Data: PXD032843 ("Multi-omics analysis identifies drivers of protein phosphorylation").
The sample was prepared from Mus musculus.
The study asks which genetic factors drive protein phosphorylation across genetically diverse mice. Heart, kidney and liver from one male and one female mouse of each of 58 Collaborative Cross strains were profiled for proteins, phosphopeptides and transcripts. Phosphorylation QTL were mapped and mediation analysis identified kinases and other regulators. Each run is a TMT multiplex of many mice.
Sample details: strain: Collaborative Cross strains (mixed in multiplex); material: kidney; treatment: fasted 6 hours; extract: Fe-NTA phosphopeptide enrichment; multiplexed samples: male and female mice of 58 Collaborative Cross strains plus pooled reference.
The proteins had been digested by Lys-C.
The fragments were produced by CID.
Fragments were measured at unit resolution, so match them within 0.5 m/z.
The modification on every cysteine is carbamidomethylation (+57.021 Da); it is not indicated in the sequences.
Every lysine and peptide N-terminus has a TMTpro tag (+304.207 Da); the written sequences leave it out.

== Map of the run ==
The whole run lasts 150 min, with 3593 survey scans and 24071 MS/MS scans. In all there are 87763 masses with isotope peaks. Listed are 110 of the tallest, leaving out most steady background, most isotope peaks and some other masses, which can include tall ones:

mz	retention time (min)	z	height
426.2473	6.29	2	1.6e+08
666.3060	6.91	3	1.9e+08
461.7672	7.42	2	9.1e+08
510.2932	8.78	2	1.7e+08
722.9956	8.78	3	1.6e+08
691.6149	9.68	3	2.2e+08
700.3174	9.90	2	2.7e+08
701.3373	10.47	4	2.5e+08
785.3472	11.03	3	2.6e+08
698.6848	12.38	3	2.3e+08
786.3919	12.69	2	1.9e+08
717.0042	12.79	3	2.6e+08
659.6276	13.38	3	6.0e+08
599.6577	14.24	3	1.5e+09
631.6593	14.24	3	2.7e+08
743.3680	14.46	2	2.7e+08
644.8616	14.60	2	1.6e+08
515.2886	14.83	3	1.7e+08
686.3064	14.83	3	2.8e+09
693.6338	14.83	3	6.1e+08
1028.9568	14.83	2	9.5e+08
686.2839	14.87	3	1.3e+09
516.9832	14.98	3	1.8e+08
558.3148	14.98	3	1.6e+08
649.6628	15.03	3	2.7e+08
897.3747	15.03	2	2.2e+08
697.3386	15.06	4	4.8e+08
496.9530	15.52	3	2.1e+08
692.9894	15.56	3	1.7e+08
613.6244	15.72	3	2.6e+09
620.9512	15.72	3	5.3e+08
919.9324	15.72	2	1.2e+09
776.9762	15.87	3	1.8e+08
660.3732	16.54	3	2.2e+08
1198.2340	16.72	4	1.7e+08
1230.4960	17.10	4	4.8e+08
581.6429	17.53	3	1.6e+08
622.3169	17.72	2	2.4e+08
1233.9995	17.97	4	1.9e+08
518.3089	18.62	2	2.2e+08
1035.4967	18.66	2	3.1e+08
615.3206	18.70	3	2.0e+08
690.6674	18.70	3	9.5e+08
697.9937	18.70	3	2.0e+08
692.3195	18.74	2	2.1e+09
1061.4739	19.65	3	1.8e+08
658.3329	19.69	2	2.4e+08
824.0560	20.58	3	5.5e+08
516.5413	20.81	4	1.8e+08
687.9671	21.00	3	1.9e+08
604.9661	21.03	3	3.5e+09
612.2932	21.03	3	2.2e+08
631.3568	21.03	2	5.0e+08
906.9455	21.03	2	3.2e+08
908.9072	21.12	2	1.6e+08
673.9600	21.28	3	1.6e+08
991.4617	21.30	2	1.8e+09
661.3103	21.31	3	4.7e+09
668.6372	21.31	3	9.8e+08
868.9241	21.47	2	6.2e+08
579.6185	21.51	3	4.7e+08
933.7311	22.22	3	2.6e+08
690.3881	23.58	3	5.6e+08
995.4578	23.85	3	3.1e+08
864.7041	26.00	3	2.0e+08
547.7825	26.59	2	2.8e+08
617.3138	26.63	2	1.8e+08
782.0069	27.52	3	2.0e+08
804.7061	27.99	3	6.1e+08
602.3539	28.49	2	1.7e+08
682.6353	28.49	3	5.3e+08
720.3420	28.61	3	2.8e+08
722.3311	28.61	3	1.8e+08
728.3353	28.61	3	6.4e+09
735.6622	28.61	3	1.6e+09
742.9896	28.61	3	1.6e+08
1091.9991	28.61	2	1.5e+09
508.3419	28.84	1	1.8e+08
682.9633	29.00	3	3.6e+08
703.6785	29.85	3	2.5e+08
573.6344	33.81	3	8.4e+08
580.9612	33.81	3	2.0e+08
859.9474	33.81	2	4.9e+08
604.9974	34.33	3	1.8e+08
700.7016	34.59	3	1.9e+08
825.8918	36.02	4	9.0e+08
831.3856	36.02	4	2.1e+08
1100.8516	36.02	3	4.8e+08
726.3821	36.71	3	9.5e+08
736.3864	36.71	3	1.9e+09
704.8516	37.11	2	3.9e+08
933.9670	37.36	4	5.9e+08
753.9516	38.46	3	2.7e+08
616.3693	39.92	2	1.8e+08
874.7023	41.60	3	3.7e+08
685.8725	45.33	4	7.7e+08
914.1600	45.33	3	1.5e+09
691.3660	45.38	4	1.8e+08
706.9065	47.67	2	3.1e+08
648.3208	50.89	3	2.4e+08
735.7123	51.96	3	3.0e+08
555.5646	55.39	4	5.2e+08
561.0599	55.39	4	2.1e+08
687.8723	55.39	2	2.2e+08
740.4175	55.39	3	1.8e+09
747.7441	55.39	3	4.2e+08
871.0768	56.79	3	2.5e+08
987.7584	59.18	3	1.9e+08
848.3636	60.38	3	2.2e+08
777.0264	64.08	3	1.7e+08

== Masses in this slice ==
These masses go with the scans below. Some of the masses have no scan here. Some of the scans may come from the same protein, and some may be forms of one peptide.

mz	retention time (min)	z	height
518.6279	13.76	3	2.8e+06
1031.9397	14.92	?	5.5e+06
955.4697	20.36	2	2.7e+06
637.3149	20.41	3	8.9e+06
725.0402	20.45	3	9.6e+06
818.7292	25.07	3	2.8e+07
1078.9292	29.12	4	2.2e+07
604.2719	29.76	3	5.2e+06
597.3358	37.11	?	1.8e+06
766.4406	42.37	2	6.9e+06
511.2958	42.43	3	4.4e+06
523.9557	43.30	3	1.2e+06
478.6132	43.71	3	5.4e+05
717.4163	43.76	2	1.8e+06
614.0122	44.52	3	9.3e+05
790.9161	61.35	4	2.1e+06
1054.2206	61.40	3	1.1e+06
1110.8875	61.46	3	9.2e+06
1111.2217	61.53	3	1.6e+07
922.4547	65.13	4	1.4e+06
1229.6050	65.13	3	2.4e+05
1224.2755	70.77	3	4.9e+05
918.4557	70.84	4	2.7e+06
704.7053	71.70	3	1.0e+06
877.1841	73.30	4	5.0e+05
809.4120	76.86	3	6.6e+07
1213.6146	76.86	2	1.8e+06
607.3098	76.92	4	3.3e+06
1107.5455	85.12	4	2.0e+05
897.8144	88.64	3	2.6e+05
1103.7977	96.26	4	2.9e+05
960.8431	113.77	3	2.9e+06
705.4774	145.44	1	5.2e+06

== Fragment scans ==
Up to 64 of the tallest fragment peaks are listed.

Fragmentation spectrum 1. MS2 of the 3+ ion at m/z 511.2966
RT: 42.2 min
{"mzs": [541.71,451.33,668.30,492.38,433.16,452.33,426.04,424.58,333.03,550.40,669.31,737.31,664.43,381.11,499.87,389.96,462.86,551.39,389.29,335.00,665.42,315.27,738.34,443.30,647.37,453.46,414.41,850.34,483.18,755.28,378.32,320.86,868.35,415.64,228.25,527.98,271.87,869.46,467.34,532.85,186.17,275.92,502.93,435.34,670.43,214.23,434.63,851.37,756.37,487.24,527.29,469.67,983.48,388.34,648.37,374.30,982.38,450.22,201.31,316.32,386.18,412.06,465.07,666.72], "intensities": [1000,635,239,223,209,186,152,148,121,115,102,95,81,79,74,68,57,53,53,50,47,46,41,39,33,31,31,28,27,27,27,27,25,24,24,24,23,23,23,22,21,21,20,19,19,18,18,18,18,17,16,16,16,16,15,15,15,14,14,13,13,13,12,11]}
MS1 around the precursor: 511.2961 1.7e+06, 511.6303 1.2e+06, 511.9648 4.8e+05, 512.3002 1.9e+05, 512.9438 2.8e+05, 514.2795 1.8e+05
Candidate: S[Phospho]PVSINVK (prob. 98%)
From: Cyclin-L1 (Ccnl1, Q52KE7)
Peak identities: 333.03 is y3 2+ | 378.32 is b4 2+ | 389.29 is y4 2+ | 424.58 is y5-NH3 2+ | 426.04 is b5-H2O 2+ | 433.16 is y5 2+ | 451.33 is y1 | 452.33 is y1 isotope | 541.71 is b7 2+ | 550.40 is y2 | 551.39 is y2 isotope | 647.37 is y3-NH3 | 648.37 is y3-NH3 isotope | 664.43 is y3 | 668.30 is b3 | 669.31 is b3 isotope | 737.31 is b4-H2O | 738.34 is b4-H2O isotope | 755.28 is b4 | 868.35 is b5

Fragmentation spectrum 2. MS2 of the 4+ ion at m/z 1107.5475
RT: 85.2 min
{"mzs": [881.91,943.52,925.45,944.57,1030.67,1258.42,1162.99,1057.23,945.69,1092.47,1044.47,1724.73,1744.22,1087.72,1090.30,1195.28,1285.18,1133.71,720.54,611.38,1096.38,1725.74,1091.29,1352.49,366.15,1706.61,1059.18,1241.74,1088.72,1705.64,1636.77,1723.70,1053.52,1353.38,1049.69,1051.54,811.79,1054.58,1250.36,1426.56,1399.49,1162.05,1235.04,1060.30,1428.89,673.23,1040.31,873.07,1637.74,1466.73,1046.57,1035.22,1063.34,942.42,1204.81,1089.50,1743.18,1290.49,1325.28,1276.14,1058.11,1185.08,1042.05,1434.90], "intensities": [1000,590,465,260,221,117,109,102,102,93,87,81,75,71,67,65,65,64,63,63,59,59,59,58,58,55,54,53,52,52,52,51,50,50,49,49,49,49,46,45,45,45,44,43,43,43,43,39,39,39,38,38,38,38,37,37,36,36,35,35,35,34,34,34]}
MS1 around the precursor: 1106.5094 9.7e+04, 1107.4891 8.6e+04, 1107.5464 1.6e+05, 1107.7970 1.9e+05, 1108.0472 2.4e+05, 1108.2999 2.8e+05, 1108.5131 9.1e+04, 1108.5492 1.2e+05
Candidate: APM[Oxidation]PLLPS[Phospho]PPPPEPESSEDPISPPEPQDLSSSICK (prob. 50%); else another sequence or form (prob. 50%)
From: Methyl-CpG-binding protein 2 (Mecp2, Q9Z2D6), if the peptide is right
Peak identities: 611.38 is y2 | 881.91 is y13 2+ | 925.45 is b6-H2O or y14 2+ | 943.52 is b6 | 944.57 is b6 isotope | 1087.72 is y17 2+ | 1724.73 is b13 | 1725.74 is b13 isotope

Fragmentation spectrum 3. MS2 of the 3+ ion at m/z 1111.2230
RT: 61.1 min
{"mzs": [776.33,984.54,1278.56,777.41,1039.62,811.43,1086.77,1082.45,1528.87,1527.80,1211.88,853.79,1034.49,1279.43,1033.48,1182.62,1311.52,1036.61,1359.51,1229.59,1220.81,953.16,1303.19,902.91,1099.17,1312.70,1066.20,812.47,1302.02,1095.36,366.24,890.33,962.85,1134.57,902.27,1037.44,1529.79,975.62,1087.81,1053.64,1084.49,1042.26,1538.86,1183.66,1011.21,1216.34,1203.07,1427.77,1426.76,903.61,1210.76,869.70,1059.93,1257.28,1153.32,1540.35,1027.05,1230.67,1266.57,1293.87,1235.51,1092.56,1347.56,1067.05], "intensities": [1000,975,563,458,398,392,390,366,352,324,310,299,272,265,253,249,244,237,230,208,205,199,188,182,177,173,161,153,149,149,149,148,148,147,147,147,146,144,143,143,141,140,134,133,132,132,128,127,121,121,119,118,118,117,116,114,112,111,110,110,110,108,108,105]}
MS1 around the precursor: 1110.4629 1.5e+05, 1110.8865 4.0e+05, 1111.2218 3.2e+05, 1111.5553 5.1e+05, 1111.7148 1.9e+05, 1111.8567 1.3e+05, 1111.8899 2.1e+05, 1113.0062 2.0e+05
Candidate: TQNQPPVLEDTPDNIETGS[Phospho]VCTKV via the M+1 peak (prob. 75%); else TQNQPPVLEDTPDNIETGSVCT[Phospho]KV via the M+1 peak (prob. 10%); else TQNQPPVLEDTPDNIET[Phospho]GSVCTKV via the M+1 peak (prob. 5%)
Too few site-determining ions to place the modification firmly.
From: Solute carrier family 23 member 1 (Slc23a1, Q9Z2J0)
Peak identities (top candidate): 776.33 is b4 | 777.41 is b4 isotope | 811.43 is y4 | 812.47 is y4 isotope | 902.91 is y13 2+ | 953.16 is y14 2+ | 1036.61 is y7-H3PO4 | 1037.44 is y7-H3PO4 isotope | 1039.62 is b16-H2O 2+ | 1082.45 is y17-H3PO4 2+ | 1099.17 is b17 2+ | 1134.57 is y7 | 1182.62 is b8 | 1183.66 is b8 isotope | 1211.88 is b20-H3PO4 2+ | 1229.59 is y19 2+ | 1235.51 is y8 | 1266.57 is y9-H3PO4 | 1278.56 is y20 2+ | 1347.56 is y9-NH3 | 1426.76 is b10 | 1427.77 is b10 isotope | 1527.80 is b11 | 1528.87 is b11 isotope

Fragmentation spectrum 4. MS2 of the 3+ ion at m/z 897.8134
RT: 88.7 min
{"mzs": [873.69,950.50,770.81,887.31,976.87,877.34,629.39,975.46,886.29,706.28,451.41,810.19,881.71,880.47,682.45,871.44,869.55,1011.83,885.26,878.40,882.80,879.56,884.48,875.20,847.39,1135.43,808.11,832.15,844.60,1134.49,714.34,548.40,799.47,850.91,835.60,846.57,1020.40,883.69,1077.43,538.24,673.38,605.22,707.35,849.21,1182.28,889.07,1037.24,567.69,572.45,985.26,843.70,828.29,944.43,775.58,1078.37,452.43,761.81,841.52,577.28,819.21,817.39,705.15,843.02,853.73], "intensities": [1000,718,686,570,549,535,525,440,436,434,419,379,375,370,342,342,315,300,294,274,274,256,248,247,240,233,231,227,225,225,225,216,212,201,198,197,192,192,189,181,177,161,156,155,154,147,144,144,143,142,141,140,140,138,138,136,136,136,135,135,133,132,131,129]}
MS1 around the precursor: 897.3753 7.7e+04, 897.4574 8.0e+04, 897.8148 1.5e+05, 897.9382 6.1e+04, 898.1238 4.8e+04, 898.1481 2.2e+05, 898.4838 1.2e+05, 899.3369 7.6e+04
Candidate: GLNLDGTPALSTLGGFS[Phospho]PASK (prob. 99%)
From: Cyclin-L1 (Ccnl1, Q52KE7)
Peak identities: 451.41 is y1 | 452.43 is y1 isotope | 538.24 is y2 | 706.28 is y4 | 707.35 is y4 isotope | 808.11 is b14 2+ | 810.19 is y14-H3PO4 2+ or y13 2+ | 817.39 is b5 | 873.69 is y5 | 944.43 is b17-H3PO4 2+ | 975.46 is b7 | 1020.40 is y6 | 1077.43 is y7 or b19 2+ | 1134.49 is y8

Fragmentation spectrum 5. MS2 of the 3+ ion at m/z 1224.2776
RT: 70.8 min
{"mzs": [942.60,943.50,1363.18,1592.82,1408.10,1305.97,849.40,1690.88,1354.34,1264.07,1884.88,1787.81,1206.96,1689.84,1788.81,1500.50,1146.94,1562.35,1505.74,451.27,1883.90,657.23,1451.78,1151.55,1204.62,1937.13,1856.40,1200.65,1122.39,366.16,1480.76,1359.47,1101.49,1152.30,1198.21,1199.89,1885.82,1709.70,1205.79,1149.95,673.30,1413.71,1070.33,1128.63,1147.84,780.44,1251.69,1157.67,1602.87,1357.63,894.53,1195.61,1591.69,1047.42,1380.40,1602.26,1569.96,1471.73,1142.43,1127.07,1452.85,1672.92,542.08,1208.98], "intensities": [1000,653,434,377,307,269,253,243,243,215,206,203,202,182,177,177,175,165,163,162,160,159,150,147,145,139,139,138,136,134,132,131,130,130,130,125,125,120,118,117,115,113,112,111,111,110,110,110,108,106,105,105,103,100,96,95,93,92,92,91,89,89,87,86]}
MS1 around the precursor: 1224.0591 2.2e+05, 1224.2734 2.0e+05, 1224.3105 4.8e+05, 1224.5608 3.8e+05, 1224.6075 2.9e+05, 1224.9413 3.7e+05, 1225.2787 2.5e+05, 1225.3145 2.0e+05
Candidate: MSSAVS[Phospho]PTPDITSEPPGYIYSSNFHAVK (prob. 75%); else MSSAVSPT[Phospho]PDITSEPPGYIYSSNFHAVK (prob. 10%); else another sequence or form (prob. 15%)
Too few site-determining ions to place the modification firmly.
From: a variant or close relative of Sorbin and SH3 domain containing 1 (Sorbs1, A0A5F8MPJ2)
Peak identities (top candidate): 451.27 is y1 | 780.44 is b5 | 849.40 is b6-H3PO4 | 942.60 is y14 2+ or b16-H3PO4 2+ | 1047.42 is b8-H3PO4 | 1101.49 is b18 2+ or y17 2+ | 1157.67 is y18 2+ | 1264.07 is y20 2+ | 1357.63 is b10 | 1363.18 is y22 2+ | 1408.10 is b24-H3PO4 2+ | 1451.78 is y10-H2O | 1452.85 is y10-H2O isotope | 1672.92 is y12-NH3 | 1689.84 is y12 | 1787.81 is b14 | 1788.81 is b14 isotope | 1883.90 is y14 or b16-H3PO4 | 1884.88 is b15 | 1885.82 is b15 isotope

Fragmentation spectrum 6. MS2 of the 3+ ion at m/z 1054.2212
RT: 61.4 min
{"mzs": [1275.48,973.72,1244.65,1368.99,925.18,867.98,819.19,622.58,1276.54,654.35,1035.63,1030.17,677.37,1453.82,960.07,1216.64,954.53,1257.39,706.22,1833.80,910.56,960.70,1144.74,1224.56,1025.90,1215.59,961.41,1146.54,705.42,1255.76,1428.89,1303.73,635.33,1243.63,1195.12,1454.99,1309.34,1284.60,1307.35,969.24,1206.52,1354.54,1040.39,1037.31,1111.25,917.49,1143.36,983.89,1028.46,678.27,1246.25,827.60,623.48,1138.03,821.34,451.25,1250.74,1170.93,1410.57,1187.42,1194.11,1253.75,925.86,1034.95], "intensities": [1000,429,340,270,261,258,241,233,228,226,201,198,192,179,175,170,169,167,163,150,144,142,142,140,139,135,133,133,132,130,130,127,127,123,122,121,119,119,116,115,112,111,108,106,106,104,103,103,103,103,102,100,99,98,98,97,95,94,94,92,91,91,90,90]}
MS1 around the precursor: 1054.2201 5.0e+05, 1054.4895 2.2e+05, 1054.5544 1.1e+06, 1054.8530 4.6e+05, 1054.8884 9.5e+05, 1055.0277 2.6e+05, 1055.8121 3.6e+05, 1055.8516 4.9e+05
Candidate: LEQTPVRDPS[Phospho]PEPDAPLLGSPEK (prob. 85%); else another sequence or form (prob. 15%)
From: Protein CASC3 (Casc3, Q8K3W3)
Peak identities: 451.25 is y1 | 622.58 is b8 2+ | 677.37 is y3 | 678.27 is y3 isotope | 705.42 is b10-H3PO4 2+ or y11-H2O 2+ | 821.34 is y5 | 827.60 is y13 2+ | 917.49 is y6-NH3 | 954.53 is b6-H2O | 973.72 is b14 2+ | 1144.74 is y8 or y18 2+ | 1170.93 is b18 2+ | 1215.59 is y9 | 1243.63 is b8 or y20 2+

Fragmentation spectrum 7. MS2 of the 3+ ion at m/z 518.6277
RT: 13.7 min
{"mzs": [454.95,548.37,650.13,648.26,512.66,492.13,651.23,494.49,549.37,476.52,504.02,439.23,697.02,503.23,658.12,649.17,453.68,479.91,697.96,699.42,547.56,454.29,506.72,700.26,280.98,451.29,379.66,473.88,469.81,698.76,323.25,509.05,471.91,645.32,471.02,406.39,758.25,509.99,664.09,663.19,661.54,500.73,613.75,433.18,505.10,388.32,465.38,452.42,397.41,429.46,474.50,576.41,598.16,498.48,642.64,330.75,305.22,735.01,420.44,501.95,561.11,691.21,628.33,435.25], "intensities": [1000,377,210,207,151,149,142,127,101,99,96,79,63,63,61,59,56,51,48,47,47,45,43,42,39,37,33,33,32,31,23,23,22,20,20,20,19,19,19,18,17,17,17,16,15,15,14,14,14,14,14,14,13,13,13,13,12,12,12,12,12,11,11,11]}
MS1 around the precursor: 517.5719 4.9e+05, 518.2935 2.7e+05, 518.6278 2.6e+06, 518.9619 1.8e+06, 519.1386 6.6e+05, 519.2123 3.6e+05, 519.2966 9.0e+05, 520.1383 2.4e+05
Candidate: RS[Phospho]PSPPPK (prob. 65%); else RSPS[Phospho]PPPK (prob. 20%)
Too few site-determining ions to place the modification firmly.
From: Atrophin-1 (Atn1, O35126)
Peak identities (top candidate): 451.29 is y1 | 452.42 is y1 isotope | 503.23 is b7-H3PO4 2+ | 504.02 is b6 2+ | 512.66 is parent-H2O 3+ | 547.56 is y7 2+ | 548.37 is y2 | 549.37 is y2 isotope | 645.32 is y3

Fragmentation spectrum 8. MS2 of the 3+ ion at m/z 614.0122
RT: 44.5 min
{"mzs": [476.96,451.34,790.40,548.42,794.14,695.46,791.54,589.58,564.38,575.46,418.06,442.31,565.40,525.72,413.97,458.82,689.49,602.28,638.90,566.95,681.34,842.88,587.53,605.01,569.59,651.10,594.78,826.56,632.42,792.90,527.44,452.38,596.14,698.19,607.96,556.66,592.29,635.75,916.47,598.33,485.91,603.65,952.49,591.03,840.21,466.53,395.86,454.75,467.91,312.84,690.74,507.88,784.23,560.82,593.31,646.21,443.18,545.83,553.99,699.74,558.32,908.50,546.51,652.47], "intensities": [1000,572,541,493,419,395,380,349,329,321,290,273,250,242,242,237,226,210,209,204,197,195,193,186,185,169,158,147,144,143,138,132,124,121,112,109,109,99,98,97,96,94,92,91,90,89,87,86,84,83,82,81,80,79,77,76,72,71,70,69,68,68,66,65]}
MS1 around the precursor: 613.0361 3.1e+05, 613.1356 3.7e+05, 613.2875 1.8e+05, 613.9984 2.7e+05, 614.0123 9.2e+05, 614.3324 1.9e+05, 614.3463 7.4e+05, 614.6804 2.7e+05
Candidate: IGTLHGS[Phospho]PELK (prob. 85%); else another sequence or form (prob. 15%)
From: BLOC-2 complex member HPS5 (Hps5, P59438)
Peak identities: 395.86 is y4 2+ | 413.97 is b5 2+ | 442.31 is b6 2+ | 451.34 is y1 | 452.38 is y1 isotope | 476.96 is b7-H3PO4 2+ | 507.88 is y6 2+ | 525.72 is b7 2+ or b8-H3PO4 2+ | 527.44 is y7-H3PO4 2+ | 546.51 is y2-H2O | 548.42 is a3 | 558.32 is b3-H2O | 564.38 is y2 | 638.90 is b9 2+ | 646.21 is b10-H3PO4 2+ | 689.49 is b4 | 695.46 is b10 2+ | 790.40 is y4 | 826.56 is b5 | 952.49 is b7-H3PO4

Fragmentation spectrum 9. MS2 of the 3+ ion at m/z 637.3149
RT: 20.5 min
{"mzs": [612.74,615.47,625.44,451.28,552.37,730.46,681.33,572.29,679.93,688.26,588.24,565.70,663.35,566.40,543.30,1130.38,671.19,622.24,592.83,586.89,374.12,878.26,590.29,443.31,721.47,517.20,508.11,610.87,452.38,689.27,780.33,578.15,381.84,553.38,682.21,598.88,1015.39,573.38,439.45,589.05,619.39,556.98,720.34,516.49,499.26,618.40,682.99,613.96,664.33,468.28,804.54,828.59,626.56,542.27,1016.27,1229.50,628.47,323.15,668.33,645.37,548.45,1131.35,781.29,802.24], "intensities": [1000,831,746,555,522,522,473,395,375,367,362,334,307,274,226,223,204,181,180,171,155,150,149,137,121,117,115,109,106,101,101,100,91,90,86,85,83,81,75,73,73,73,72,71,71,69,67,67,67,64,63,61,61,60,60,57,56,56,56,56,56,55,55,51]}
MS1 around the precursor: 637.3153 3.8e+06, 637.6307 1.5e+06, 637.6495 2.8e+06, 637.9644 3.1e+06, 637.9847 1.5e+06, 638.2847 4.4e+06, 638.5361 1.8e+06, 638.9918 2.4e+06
Candidate: S[Phospho]SEPTEDVETK (prob. 85%); else SS[Phospho]EPTEDVETK (prob. 15%)
Too few site-determining ions to place the modification firmly.
From: Trans-Golgi network integral membrane protein 1 (Tgoln1, Q62313) (or a close relative)
Peak identities (top candidate): 451.28 is y1 | 452.38 is y1 isotope | 499.26 is b6-H2O 2+ | 508.11 is b6 2+ | 517.20 is b7-H3PO4 2+ | 552.37 is y2 | 553.38 is y2 isotope | 565.70 is b7 2+ | 566.40 is b8-H3PO4 2+ | 590.29 is b3-H3PO4 | 615.47 is b8 2+ | 663.35 is y3-H2O | 679.93 is b9 2+ | 681.33 is y3 | 682.21 is y3 isotope | 688.26 is b3 | 689.27 is b3 isotope | 720.34 is y10 2+ | 721.47 is b10-H2O 2+ | 730.46 is b10 2+ | 780.33 is y4 | 781.29 is y4 isotope | 1015.39 is b6 | 1016.27 is b6 isotope | 1130.38 is b7 | 1131.35 is b7 isotope | 1229.50 is b8

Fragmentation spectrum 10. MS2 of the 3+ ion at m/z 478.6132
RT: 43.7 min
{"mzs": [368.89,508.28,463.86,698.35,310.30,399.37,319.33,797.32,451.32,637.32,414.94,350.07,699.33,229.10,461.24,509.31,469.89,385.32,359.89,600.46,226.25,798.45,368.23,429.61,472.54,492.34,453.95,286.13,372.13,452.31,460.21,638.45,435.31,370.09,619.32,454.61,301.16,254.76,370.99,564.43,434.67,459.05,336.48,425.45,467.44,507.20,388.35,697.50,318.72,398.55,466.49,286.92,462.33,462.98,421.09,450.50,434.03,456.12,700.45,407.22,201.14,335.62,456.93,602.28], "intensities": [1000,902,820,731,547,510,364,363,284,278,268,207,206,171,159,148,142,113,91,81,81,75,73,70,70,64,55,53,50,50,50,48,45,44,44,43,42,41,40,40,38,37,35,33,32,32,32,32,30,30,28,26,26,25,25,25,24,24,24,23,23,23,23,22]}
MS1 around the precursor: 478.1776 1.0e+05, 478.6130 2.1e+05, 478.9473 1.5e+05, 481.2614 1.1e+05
Candidate: S[Phospho]LIVEGK (prob. 90%); else S[Phospho]ILVEGK (prob. 10%)
Mass alone cannot separate the I and L versions.
From: Protein DEK (Dek, Q7TNV0) (or a close relative)
Peak identities (top candidate): 226.25 is y1 2+ | 319.33 is y3 2+ | 350.07 is b4-H3PO4 2+ or b3 2+ | 359.89 is y4-H2O 2+ | 368.89 is y4 2+ | 399.37 is b4 2+ | 414.94 is b5-H3PO4 2+ | 451.32 is y1 | 452.31 is y1 isotope | 463.86 is b5 2+ | 508.28 is y2 | 509.31 is y2 isotope | 600.46 is b3-H3PO4 | 619.32 is y3-H2O | 637.32 is y3 | 638.45 is y3 isotope | 698.35 is b3 | 699.33 is b3 isotope | 797.32 is b4 | 798.45 is b4 isotope

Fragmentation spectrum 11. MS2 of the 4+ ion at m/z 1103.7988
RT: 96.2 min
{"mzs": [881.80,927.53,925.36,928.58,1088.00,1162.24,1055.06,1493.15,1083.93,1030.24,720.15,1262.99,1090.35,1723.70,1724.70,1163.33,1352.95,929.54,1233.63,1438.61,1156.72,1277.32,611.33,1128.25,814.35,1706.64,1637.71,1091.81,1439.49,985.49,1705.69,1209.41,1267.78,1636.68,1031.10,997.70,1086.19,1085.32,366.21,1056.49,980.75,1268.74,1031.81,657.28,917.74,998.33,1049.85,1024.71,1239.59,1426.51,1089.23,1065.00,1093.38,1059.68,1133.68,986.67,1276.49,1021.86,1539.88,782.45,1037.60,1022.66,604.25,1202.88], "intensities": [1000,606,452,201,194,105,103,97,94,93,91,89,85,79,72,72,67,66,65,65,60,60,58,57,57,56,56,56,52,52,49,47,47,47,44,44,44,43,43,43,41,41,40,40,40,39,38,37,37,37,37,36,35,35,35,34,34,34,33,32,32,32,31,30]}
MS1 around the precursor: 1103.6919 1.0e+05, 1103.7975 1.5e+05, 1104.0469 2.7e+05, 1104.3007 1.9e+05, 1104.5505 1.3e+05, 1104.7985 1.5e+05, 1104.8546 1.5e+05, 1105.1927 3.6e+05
Candidate: APMPLLPS[Phospho]PPPPEPESSEDPISPPEPQDLSSSICK via the M+1 peak (prob. 65%); else APMPLLPSPPPPEPES[Phospho]SEDPISPPEPQDLSSSICK via the M+1 peak (prob. 10%); else APMPLLPSPPPPEPESS[Phospho]EDPISPPEPQDLSSSICK via the M+1 peak (prob. 5%)
Too few site-determining ions to place the modification firmly.
From: Methyl-CpG-binding protein 2 (Mecp2, Q9Z2D6)
Peak identities (top candidate): 604.25 is b3 | 611.33 is y2 | 720.15 is y10 2+ | 814.35 is b5 | 881.80 is y13 2+ | 925.36 is y14 2+ | 927.53 is b6 | 928.58 is b6 isotope | 985.49 is y6 | 986.67 is y6 isotope | 1024.71 is b7 | 1030.24 is y16 2+ | 1055.06 is b17 2+ | 1088.00 is y17 2+ | 1128.25 is b19-H3PO4 2+ | 1276.49 is b22-H3PO4 2+ | 1438.61 is y10 | 1439.49 is y10 isotope

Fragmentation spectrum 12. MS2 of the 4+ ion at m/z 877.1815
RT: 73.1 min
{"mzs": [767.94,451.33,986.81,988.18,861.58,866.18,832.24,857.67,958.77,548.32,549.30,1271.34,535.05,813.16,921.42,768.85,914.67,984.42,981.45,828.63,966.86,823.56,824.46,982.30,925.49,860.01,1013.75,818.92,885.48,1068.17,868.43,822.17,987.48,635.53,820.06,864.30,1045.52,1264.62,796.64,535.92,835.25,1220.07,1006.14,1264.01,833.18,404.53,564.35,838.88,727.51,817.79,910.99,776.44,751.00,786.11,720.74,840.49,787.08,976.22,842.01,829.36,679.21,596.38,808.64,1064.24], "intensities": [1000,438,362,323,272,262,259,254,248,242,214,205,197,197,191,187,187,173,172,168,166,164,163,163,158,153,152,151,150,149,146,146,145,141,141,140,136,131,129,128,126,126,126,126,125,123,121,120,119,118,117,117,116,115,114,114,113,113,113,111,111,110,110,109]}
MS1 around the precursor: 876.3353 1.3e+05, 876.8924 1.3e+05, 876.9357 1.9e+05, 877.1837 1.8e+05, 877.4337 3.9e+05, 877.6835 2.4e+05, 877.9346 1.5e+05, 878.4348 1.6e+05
Candidate: unknown

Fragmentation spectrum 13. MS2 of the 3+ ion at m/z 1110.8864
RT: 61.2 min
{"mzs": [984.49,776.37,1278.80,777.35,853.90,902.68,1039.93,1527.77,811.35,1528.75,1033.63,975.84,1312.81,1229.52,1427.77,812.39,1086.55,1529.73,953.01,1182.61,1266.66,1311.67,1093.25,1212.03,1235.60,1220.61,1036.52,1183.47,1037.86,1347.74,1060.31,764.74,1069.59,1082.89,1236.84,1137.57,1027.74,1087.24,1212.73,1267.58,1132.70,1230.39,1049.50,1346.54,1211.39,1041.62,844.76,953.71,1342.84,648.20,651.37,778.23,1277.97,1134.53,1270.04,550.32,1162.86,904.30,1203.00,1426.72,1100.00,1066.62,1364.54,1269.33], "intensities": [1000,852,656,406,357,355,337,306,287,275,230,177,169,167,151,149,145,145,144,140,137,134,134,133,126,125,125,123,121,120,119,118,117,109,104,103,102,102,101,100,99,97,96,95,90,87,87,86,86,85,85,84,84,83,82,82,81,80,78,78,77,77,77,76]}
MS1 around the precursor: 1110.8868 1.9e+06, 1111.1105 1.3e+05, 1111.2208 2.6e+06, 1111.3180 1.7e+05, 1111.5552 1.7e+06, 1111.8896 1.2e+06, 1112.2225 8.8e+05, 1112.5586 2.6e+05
Candidate: TQNQPPVLEDTPDNIETGS[Phospho]VCTKV (prob. 75%); else TQNQPPVLEDTPDNIETGSVCT[Phospho]KV (prob. 20%)
Too few site-determining ions to place the modification firmly.
From: Solute carrier family 23 member 1 (Slc23a1, Q9Z2J0)
Peak identities (top candidate): 550.32 is y2 | 648.20 is b3 | 651.37 is y3 | 776.37 is b4 | 777.35 is b4 isotope | 811.35 is y4 | 812.39 is y4 isotope | 853.90 is y12 2+ | 902.68 is y13 2+ | 953.01 is y14 2+ | 984.49 is b15 2+ | 1036.52 is y7-H3PO4 | 1039.93 is b16-H2O 2+ | 1069.59 is b7 | 1134.53 is y7 | 1137.57 is y8-H3PO4 | 1182.61 is b8 | 1183.47 is b8 isotope | 1212.03 is b20-H3PO4 2+ | 1229.52 is y19 2+ | 1235.60 is y8 | 1266.66 is y9-H3PO4 | 1267.58 is y9-H3PO4 isotope | 1269.33 is y20-H2O 2+ | 1277.97 is y20 2+ | 1311.67 is b9 | 1364.54 is y9 | 1426.72 is b10 | 1527.77 is b11 | 1528.75 is b11 isotope

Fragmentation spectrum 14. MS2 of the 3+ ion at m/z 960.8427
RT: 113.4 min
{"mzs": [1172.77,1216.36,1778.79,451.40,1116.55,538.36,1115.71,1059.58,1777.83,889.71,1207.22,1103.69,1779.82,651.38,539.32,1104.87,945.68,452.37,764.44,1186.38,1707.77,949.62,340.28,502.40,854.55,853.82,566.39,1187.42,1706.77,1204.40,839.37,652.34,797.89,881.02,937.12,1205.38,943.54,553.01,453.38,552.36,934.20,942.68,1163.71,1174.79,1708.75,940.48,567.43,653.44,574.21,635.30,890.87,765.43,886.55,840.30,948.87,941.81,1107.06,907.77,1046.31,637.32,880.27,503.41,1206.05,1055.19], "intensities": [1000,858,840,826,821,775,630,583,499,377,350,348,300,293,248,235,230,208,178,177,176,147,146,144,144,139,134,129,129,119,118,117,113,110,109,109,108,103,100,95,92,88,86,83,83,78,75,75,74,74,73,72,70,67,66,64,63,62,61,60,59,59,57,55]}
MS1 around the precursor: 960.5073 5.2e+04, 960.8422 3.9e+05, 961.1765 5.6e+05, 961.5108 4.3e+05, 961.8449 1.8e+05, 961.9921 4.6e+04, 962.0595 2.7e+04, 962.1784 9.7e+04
Candidate: TWTLCGT[Phospho]PEYLAPEIILSK (prob. 55%); else TWT[Phospho]LCGTPEYLAPEIILSK (prob. 30%); else T[Phospho]WTLCGTPEYLAPEIILSK (prob. 10%)
Too few site-determining ions to place the modification firmly.
From: cAMP-dependent protein kinase catalytic subunit alpha (Prkaca, P05132) (or a close relative)
Peak identities (top candidate): 451.40 is y1 | 452.37 is y1 isotope | 538.36 is y2 | 539.32 is y2 isotope | 552.36 is y7 2+ | 574.21 is b2-H2O | 651.38 is y3 | 652.34 is y3 isotope | 764.44 is y4 | 765.43 is y4 isotope | 839.37 is y12 2+ | 853.82 is b11 2+ | 889.71 is b12 2+ | 1103.69 is y7 | 1104.87 is y7 isotope | 1115.71 is b16 2+ | 1174.79 is y8 | 1204.40 is b7 | 1205.38 is b7 isotope | 1706.77 is b11 | 1777.83 is b12

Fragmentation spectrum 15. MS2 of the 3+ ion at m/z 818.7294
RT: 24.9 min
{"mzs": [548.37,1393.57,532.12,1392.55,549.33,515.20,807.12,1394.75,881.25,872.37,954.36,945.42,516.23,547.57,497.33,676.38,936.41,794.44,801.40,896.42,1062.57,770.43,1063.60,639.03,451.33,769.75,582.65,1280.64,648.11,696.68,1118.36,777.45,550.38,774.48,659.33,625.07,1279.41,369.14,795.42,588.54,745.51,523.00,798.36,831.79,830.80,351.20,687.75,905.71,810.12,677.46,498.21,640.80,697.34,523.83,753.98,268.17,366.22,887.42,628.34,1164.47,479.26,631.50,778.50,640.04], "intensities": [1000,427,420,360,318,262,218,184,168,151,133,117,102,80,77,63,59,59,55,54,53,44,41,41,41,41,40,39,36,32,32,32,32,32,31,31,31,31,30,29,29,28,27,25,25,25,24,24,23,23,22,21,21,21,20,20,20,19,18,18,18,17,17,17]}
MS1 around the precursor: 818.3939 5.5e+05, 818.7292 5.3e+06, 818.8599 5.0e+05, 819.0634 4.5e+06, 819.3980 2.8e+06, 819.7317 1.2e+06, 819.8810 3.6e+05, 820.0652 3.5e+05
Candidate: TQS[Phospho]SSCEDLPSTTQPK (prob. 25%); else TQSS[Phospho]SCEDLPSTTQPK (prob. 25%); else T[Phospho]QSSSCEDLPSTTQPK (prob. 20%); else TQSSS[Phospho]CEDLPSTTQPK (prob. 15%)
Too few site-determining ions to place the modification firmly.
From: Isoform 3 of Peripheral plasma membrane protein CASK (Cask, O70589-3)
Peak identities (top candidate): 451.33 is y1 | 532.12 is y7 2+ | 548.37 is y2 | 549.33 is y2 isotope | 588.54 is y8 2+ | 676.38 is y3 | 677.46 is y3 isotope | 687.75 is b9-H2O 2+ | 745.51 is b10 2+ | 770.43 is b4-H2O | 881.25 is b13-H2O 2+ or b13-NH3 2+ | 954.36 is b14 2+ | 1062.57 is y7 | 1063.60 is y7 isotope | 1164.47 is b7 | 1279.41 is b8 | 1392.55 is b9

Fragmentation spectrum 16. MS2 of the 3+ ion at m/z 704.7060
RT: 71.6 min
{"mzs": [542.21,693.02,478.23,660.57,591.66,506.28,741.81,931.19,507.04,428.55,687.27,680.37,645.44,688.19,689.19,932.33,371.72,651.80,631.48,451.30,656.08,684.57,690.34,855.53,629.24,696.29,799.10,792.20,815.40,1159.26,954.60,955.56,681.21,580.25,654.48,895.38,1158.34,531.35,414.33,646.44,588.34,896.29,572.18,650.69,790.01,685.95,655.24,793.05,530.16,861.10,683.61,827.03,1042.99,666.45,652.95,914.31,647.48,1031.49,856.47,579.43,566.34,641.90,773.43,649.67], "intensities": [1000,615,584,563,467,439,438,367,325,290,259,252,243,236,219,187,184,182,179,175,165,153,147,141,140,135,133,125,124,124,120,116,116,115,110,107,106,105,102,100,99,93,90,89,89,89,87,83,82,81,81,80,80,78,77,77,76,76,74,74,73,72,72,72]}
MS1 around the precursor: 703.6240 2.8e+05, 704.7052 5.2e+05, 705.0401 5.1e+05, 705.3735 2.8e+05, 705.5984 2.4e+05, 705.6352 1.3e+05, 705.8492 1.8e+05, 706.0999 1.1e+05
Candidate: AVLGPLVGAVDQGTSS[Phospho]TR (prob. 40%); else AVLGPLVGAVDQGTS[Phospho]STR (prob. 30%); else AVLGPLVGAVDQGTSST[Phospho]R (prob. 25%)
Too few site-determining ions to place the modification firmly.
From: Isoform 1 of Glycerol kinase (Gk, Q64516-1) (or a close relative)
Peak identities (top candidate): 506.28 is b8 2+ | 530.16 is y4 | 542.21 is b9 2+ or y10-H2O 2+ | 588.34 is b3 | 591.66 is b10 2+ | 629.24 is y12 2+ | 645.44 is b4 | 646.44 is b4 isotope | 685.95 is y13 2+ | 688.19 is y6 | 741.81 is b13 2+ | 792.20 is b14 2+ | 855.53 is b6 | 856.47 is b6 isotope | 914.31 is y8-NH3 | 931.19 is y8 | 932.33 is y8 isotope | 954.60 is b7 | 1158.34 is y11

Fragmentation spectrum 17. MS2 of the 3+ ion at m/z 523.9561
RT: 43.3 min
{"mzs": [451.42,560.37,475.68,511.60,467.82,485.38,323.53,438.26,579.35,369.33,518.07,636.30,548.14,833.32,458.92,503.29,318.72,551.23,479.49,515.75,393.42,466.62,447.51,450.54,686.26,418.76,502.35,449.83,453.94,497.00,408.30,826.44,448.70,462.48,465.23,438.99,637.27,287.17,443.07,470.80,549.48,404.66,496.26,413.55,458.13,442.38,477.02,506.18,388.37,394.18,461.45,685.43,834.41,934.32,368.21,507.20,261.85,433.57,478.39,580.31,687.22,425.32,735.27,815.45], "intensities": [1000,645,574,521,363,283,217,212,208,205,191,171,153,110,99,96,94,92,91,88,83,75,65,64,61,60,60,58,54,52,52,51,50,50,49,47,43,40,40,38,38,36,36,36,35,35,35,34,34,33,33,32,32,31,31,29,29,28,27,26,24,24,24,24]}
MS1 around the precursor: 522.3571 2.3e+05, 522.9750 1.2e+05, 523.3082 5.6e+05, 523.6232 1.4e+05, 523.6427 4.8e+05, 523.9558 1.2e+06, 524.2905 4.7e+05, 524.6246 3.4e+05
Candidate: S[Phospho]LTFTGGAK (prob. 80%); else SLT[Phospho]FTGGAK (prob. 15%)
Too few site-determining ions to place the modification firmly.
From: Ras association domain-containing protein 8 (Rassf8, Q8CJ96)
Peak identities (top candidate): 318.72 is y4 2+ | 368.21 is b4-H3PO4 2+ | 369.33 is y5 2+ | 418.76 is b5-H3PO4 2+ | 451.42 is y1 | 458.92 is b5-H2O 2+ | 467.82 is b5 2+ | 475.68 is b7-H3PO4 2+ | 511.60 is b8-H3PO4 2+ | 515.75 is b7-H2O 2+ | 518.07 is parent-H2O 3+ | 551.23 is b8-H2O 2+ | 560.37 is b8 2+ | 579.35 is y3 | 580.31 is y3 isotope | 636.30 is y4 | 637.27 is y4 isotope | 686.26 is b3 | 687.22 is b3 isotope | 735.27 is b4-H3PO4 | 833.32 is b4 | 834.41 is b4 isotope | 934.32 is b5

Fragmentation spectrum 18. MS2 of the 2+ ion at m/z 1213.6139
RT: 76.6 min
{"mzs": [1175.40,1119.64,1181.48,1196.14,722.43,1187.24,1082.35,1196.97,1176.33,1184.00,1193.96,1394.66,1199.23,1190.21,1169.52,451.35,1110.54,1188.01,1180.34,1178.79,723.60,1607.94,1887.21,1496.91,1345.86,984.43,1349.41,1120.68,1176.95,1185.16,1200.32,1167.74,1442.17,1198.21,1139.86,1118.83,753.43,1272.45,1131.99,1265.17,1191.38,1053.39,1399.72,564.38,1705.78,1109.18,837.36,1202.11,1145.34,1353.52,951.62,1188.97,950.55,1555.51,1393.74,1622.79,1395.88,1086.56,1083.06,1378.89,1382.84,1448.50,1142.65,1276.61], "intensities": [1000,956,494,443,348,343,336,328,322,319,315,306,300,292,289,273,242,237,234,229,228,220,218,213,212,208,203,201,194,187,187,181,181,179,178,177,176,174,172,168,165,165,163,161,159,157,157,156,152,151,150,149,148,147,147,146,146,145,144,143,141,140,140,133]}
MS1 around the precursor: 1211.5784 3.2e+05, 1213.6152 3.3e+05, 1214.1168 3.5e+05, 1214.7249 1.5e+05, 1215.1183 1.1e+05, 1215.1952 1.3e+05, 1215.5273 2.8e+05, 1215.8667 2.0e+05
Candidate: VGYEACS[Phospho]LPDLDSALK (prob. 90%)
From: Organic solute transporter subunit alpha (Slc51a, Q8R000)
Peak identities: 451.35 is y1 | 564.38 is y2 | 722.43 is y4 | 753.43 is b4 | 837.36 is y5 | 950.55 is y6 | 984.43 is b6 | 1053.39 is b7-H3PO4

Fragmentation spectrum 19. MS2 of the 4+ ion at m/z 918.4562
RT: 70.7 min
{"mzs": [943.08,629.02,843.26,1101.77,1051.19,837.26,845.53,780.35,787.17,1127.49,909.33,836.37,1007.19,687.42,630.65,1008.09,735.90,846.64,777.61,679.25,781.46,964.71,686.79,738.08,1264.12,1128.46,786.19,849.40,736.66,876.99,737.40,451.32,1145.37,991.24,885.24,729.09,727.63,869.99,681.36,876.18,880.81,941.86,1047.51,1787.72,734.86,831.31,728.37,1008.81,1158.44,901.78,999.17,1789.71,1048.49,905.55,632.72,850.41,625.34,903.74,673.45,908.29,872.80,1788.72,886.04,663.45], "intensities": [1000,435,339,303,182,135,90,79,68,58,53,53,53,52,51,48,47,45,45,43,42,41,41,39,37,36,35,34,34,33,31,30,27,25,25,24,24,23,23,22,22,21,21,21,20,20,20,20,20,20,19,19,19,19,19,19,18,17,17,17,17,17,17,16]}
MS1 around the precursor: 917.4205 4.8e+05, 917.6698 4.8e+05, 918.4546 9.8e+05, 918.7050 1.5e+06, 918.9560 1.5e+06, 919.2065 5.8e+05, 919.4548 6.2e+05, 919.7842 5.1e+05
Candidate: MSSAVS[Phospho]PTPDITSEPPGYIYSSNFHAVK (prob. 60%); else MSSAVSPT[Phospho]PDITSEPPGYIYSSNFHAVK (prob. 25%)
Too few site-determining ions to place the modification firmly.
From: a variant or close relative of Sorbin and SH3 domain containing 1 (Sorbs1, A0A5F8MPJ2)
Peak identities (top candidate): 451.32 is y1 | 629.02 is y14 3+ | 681.36 is b4 | 780.35 is b5 | 781.46 is b5 isotope | 843.26 is y20 3+ | 845.53 is b14-H3PO4 2+ or y12 2+ | 849.40 is b6-H3PO4 | 850.41 is b6-H3PO4 isotope | 1007.19 is y15 2+ | 1047.51 is b8-H3PO4 | 1101.77 is b18 2+ | 1127.49 is b8-H2O | 1128.46 is b8-H2O isotope | 1145.37 is b8 | 1787.72 is b14 | 1788.72 is b14 isotope

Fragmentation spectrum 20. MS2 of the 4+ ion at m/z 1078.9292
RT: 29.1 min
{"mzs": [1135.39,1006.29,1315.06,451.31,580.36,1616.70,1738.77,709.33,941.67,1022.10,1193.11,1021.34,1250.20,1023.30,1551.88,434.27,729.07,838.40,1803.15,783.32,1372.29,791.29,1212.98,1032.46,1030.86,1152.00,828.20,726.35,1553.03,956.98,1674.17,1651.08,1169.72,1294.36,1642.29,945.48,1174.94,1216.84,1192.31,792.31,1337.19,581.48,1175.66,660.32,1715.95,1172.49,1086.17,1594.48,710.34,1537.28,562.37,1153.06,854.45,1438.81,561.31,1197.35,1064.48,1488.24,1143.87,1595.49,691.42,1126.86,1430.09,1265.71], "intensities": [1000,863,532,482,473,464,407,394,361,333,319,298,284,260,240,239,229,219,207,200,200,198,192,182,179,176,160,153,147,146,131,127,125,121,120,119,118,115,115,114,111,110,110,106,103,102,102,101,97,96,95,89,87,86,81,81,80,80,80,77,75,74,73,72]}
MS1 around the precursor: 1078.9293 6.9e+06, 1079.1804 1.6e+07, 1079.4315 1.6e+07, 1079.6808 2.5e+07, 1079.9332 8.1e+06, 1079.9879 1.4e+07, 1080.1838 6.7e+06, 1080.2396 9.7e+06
Candidate: EPEMPGPREES[Phospho]EEEEEDDEDDDEEDEEEEK (prob. 99%)
From: Protein DEK (Dek, Q7TNV0)
Peak identities: 434.27 is b1 | 451.31 is y1 | 562.37 is y2-H2O | 580.36 is y2 | 581.48 is y2 isotope | 660.32 is b3 | 691.42 is y3-H2O | 709.33 is y3 | 710.34 is y3 isotope | 729.07 is b10 2+ | 791.29 is b4 | 792.31 is b4 isotope | 828.20 is b12-H3PO4 2+ | 838.40 is y4 | 941.67 is b13 2+ | 945.48 is b6 | 956.98 is b14-H3PO4 2+ | 1006.29 is b14 2+ | 1021.34 is b15-H3PO4 2+ | 1064.48 is y6-H2O | 1086.17 is b16-H3PO4 2+ | 1135.39 is b16 2+ | 1152.00 is y16 2+ | 1174.94 is y26 3+ | 1192.31 is b17 2+ | 1216.84 is y17 2+ | 1250.20 is b18 2+ | 1265.71 is b19-H3PO4 2+ | 1372.29 is b20 2+ | 1551.88 is b23 2+

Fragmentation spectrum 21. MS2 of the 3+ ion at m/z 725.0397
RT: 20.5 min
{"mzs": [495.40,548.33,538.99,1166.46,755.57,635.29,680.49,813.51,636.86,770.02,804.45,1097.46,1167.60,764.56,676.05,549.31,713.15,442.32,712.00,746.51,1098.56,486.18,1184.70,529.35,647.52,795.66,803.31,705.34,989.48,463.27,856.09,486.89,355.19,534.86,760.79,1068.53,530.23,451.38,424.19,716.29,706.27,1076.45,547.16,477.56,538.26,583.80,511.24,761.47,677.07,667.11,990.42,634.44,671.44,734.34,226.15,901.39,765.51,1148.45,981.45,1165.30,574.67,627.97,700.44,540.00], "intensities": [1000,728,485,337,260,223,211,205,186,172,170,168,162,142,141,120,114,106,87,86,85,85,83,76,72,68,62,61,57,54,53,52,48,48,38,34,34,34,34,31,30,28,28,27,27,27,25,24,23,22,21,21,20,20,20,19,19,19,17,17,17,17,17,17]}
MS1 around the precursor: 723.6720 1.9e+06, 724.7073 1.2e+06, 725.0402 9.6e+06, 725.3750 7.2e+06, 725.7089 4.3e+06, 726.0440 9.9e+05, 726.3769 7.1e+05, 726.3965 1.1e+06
Candidate: GTPSSS[Phospho]PVSPQESPK (prob. 95%)
From: Sorbin and SH3 domain containing 1 (Sorbs1, A0A5F8MPJ2)
Peak identities: 451.38 is y1 | 463.27 is b2 | 495.40 is y6 2+ | 538.99 is y7 2+ | 548.33 is y2 | 583.80 is b9-H2O 2+ | 635.29 is y3 | 636.86 is y9 2+ | 647.52 is b4 | 671.44 is y10-H3PO4 2+ | 705.34 is b11 2+ | 734.34 is b5 | 746.51 is y4-H2O | 764.56 is y4 or b13-H3PO4 2+ | 770.02 is b12 2+ | 803.31 is b6-H3PO4 | 804.45 is b13-H2O 2+ | 813.51 is b13 2+ | 856.09 is y13 2+ | 901.39 is b6 | 989.48 is y6 | 990.42 is y6 isotope | 1076.45 is y7 | 1097.46 is b8 | 1098.56 is b8 isotope | 1166.46 is b9-H2O | 1167.60 is b9-H2O isotope | 1184.70 is b9

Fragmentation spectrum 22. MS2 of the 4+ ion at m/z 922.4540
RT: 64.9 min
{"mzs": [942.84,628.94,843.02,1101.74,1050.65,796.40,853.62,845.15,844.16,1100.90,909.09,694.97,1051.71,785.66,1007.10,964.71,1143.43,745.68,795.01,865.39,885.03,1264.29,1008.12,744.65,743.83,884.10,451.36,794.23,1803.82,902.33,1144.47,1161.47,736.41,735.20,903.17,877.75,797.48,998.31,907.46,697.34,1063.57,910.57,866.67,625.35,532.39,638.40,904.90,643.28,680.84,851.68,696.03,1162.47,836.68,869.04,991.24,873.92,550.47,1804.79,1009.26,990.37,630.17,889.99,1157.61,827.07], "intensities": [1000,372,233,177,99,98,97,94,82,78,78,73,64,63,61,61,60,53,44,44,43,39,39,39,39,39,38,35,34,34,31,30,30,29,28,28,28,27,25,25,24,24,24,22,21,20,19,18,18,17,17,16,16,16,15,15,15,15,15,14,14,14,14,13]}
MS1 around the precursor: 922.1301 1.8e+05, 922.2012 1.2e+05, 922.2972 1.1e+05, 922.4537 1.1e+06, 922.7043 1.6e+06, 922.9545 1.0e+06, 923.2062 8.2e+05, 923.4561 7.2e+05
Candidate: M[Oxidation]SSAVS[Phospho]PTPDITSEPPGYIYSSNFHAVK (prob. 85%); else M[Oxidation]SSAVSPT[Phospho]PDITSEPPGYIYSSNFHAVK (prob. 5%)
Too few site-determining ions to place the modification firmly.
From: a variant or close relative of Sorbin and SH3 domain containing 1 (Sorbs1, A0A5F8MPJ2)
Peak identities (top candidate): 451.36 is y1 | 628.94 is y14 3+ | 697.34 is b4 | 796.40 is b5 | 797.48 is b5 isotope | 843.02 is y20 3+ | 853.62 is b14-H3PO4 2+ | 865.39 is b6-H3PO4 | 909.09 is y22 3+ | 942.84 is y14 2+ | 1007.10 is y15 2+ | 1050.65 is y16 2+ | 1063.57 is b8-H3PO4 | 1143.43 is b8-H2O | 1144.47 is b8-H2O isotope | 1161.47 is b8 | 1162.47 is b8 isotope | 1803.82 is b14 | 1804.79 is b14 isotope

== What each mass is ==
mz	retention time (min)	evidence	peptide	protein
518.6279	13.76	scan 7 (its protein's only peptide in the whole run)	RS[Phospho]PSPPPK (site uncertain)	Atn1 (rests on one peptide)
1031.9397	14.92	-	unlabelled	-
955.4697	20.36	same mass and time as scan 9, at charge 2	S[Phospho]SEPTEDVETK (site uncertain)	Tgoln1 (or a close relative)
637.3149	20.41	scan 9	S[Phospho]SEPTEDVETK (site uncertain)	Tgoln1 (or a close relative)
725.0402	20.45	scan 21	GTPSSS[Phospho]PVSPQESPK	Sorbs1
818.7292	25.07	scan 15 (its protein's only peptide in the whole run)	TQS[Phospho]SSCEDLPSTTQPK (site uncertain)	Cask (rests on one peptide)
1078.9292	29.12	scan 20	EPEMPGPREES[Phospho]EEEEEDDEDDDEEDEEEEK	Dek
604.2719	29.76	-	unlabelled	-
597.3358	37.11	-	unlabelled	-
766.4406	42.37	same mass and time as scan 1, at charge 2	S[Phospho]PVSINVK	Ccnl1
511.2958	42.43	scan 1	S[Phospho]PVSINVK	Ccnl1
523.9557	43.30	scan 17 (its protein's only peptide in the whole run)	S[Phospho]LTFTGGAK (site uncertain)	Rassf8 (rests on one peptide)
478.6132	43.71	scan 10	S[Phospho]LIVEGK	Dek (or a close relative)
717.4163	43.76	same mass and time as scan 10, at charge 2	S[Phospho]LIVEGK	Dek (or a close relative)
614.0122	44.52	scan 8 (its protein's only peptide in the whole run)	IGTLHGS[Phospho]PELK	Hps5 (rests on one peptide)
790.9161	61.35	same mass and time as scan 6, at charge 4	LEQTPVRDPS[Phospho]PEPDAPLLGSPEK	Casc3
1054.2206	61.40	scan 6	LEQTPVRDPS[Phospho]PEPDAPLLGSPEK	Casc3
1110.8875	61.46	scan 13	TQNQPPVLEDTPDNIETGS[Phospho]VCTKV (site uncertain)	Slc23a1
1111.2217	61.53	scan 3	TQNQPPVLEDTPDNIETGS[Phospho]VCTKV via the M+1 peak (site uncertain)	Slc23a1
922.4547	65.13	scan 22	M[Oxidation]SSAVS[Phospho]PTPDITSEPPGYIYSSNFHAVK (site uncertain)	a variant or close relative of Sorbs1
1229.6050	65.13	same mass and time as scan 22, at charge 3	M[Oxidation]SSAVS[Phospho]PTPDITSEPPGYIYSSNFHAVK (site uncertain)	a variant or close relative of Sorbs1
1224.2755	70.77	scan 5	MSSAVS[Phospho]PTPDITSEPPGYIYSSNFHAVK (site uncertain)	a variant or close relative of Sorbs1
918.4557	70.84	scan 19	MSSAVS[Phospho]PTPDITSEPPGYIYSSNFHAVK (site uncertain)	a variant or close relative of Sorbs1
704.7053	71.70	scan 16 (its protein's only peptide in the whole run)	AVLGPLVGAVDQGTSS[Phospho]TR (site uncertain)	Isoform 1 of Glycerol kinase (Q64516-1) (or a close relative) (rests on one peptide)
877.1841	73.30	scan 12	unlabelled	-
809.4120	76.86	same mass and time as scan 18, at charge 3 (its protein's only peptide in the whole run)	VGYEACS[Phospho]LPDLDSALK	Slc51a (rests on one peptide)
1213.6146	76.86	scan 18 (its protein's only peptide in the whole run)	VGYEACS[Phospho]LPDLDSALK	Slc51a (rests on one peptide)
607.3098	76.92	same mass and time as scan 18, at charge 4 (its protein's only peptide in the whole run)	VGYEACS[Phospho]LPDLDSALK	Slc51a (rests on one peptide)
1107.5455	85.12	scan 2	APM[Oxidation]PLLPS[Phospho]PPPPEPESSEDPISPPEPQDLSSSICK (only a guess)	Mecp2, if the peptide is right
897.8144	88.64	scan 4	GLNLDGTPALSTLGGFS[Phospho]PASK	Ccnl1
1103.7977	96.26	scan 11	APMPLLPS[Phospho]PPPPEPESSEDPISPPEPQDLSSSICK via the M+1 peak (site uncertain)	Mecp2
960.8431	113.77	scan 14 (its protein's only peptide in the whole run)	TWTLCGT[Phospho]PEYLAPEIILSK (site uncertain)	Prkaca (or a close relative) (rests on one peptide)
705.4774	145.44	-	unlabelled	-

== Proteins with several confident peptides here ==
- Scans 1 and 4: 2 peptides of Cyclin-L1 (Ccnl1, Q52KE7). These scans cover residues 325-345 and 358-365 of its 532 residues.
- Scans 5, 19, 21 and 22: 2 peptides of Sorbin and SH3 domain containing 1 (Sorbs1, A0A5F8MPJ2) or of its close relatives.
- Scans 10 and 20: 2 peptides of Protein DEK (Dek, Q7TNV0). These scans cover residues 23-52 and 55-61 of its 380 residues. 1 of the peptides could also come from a close relative.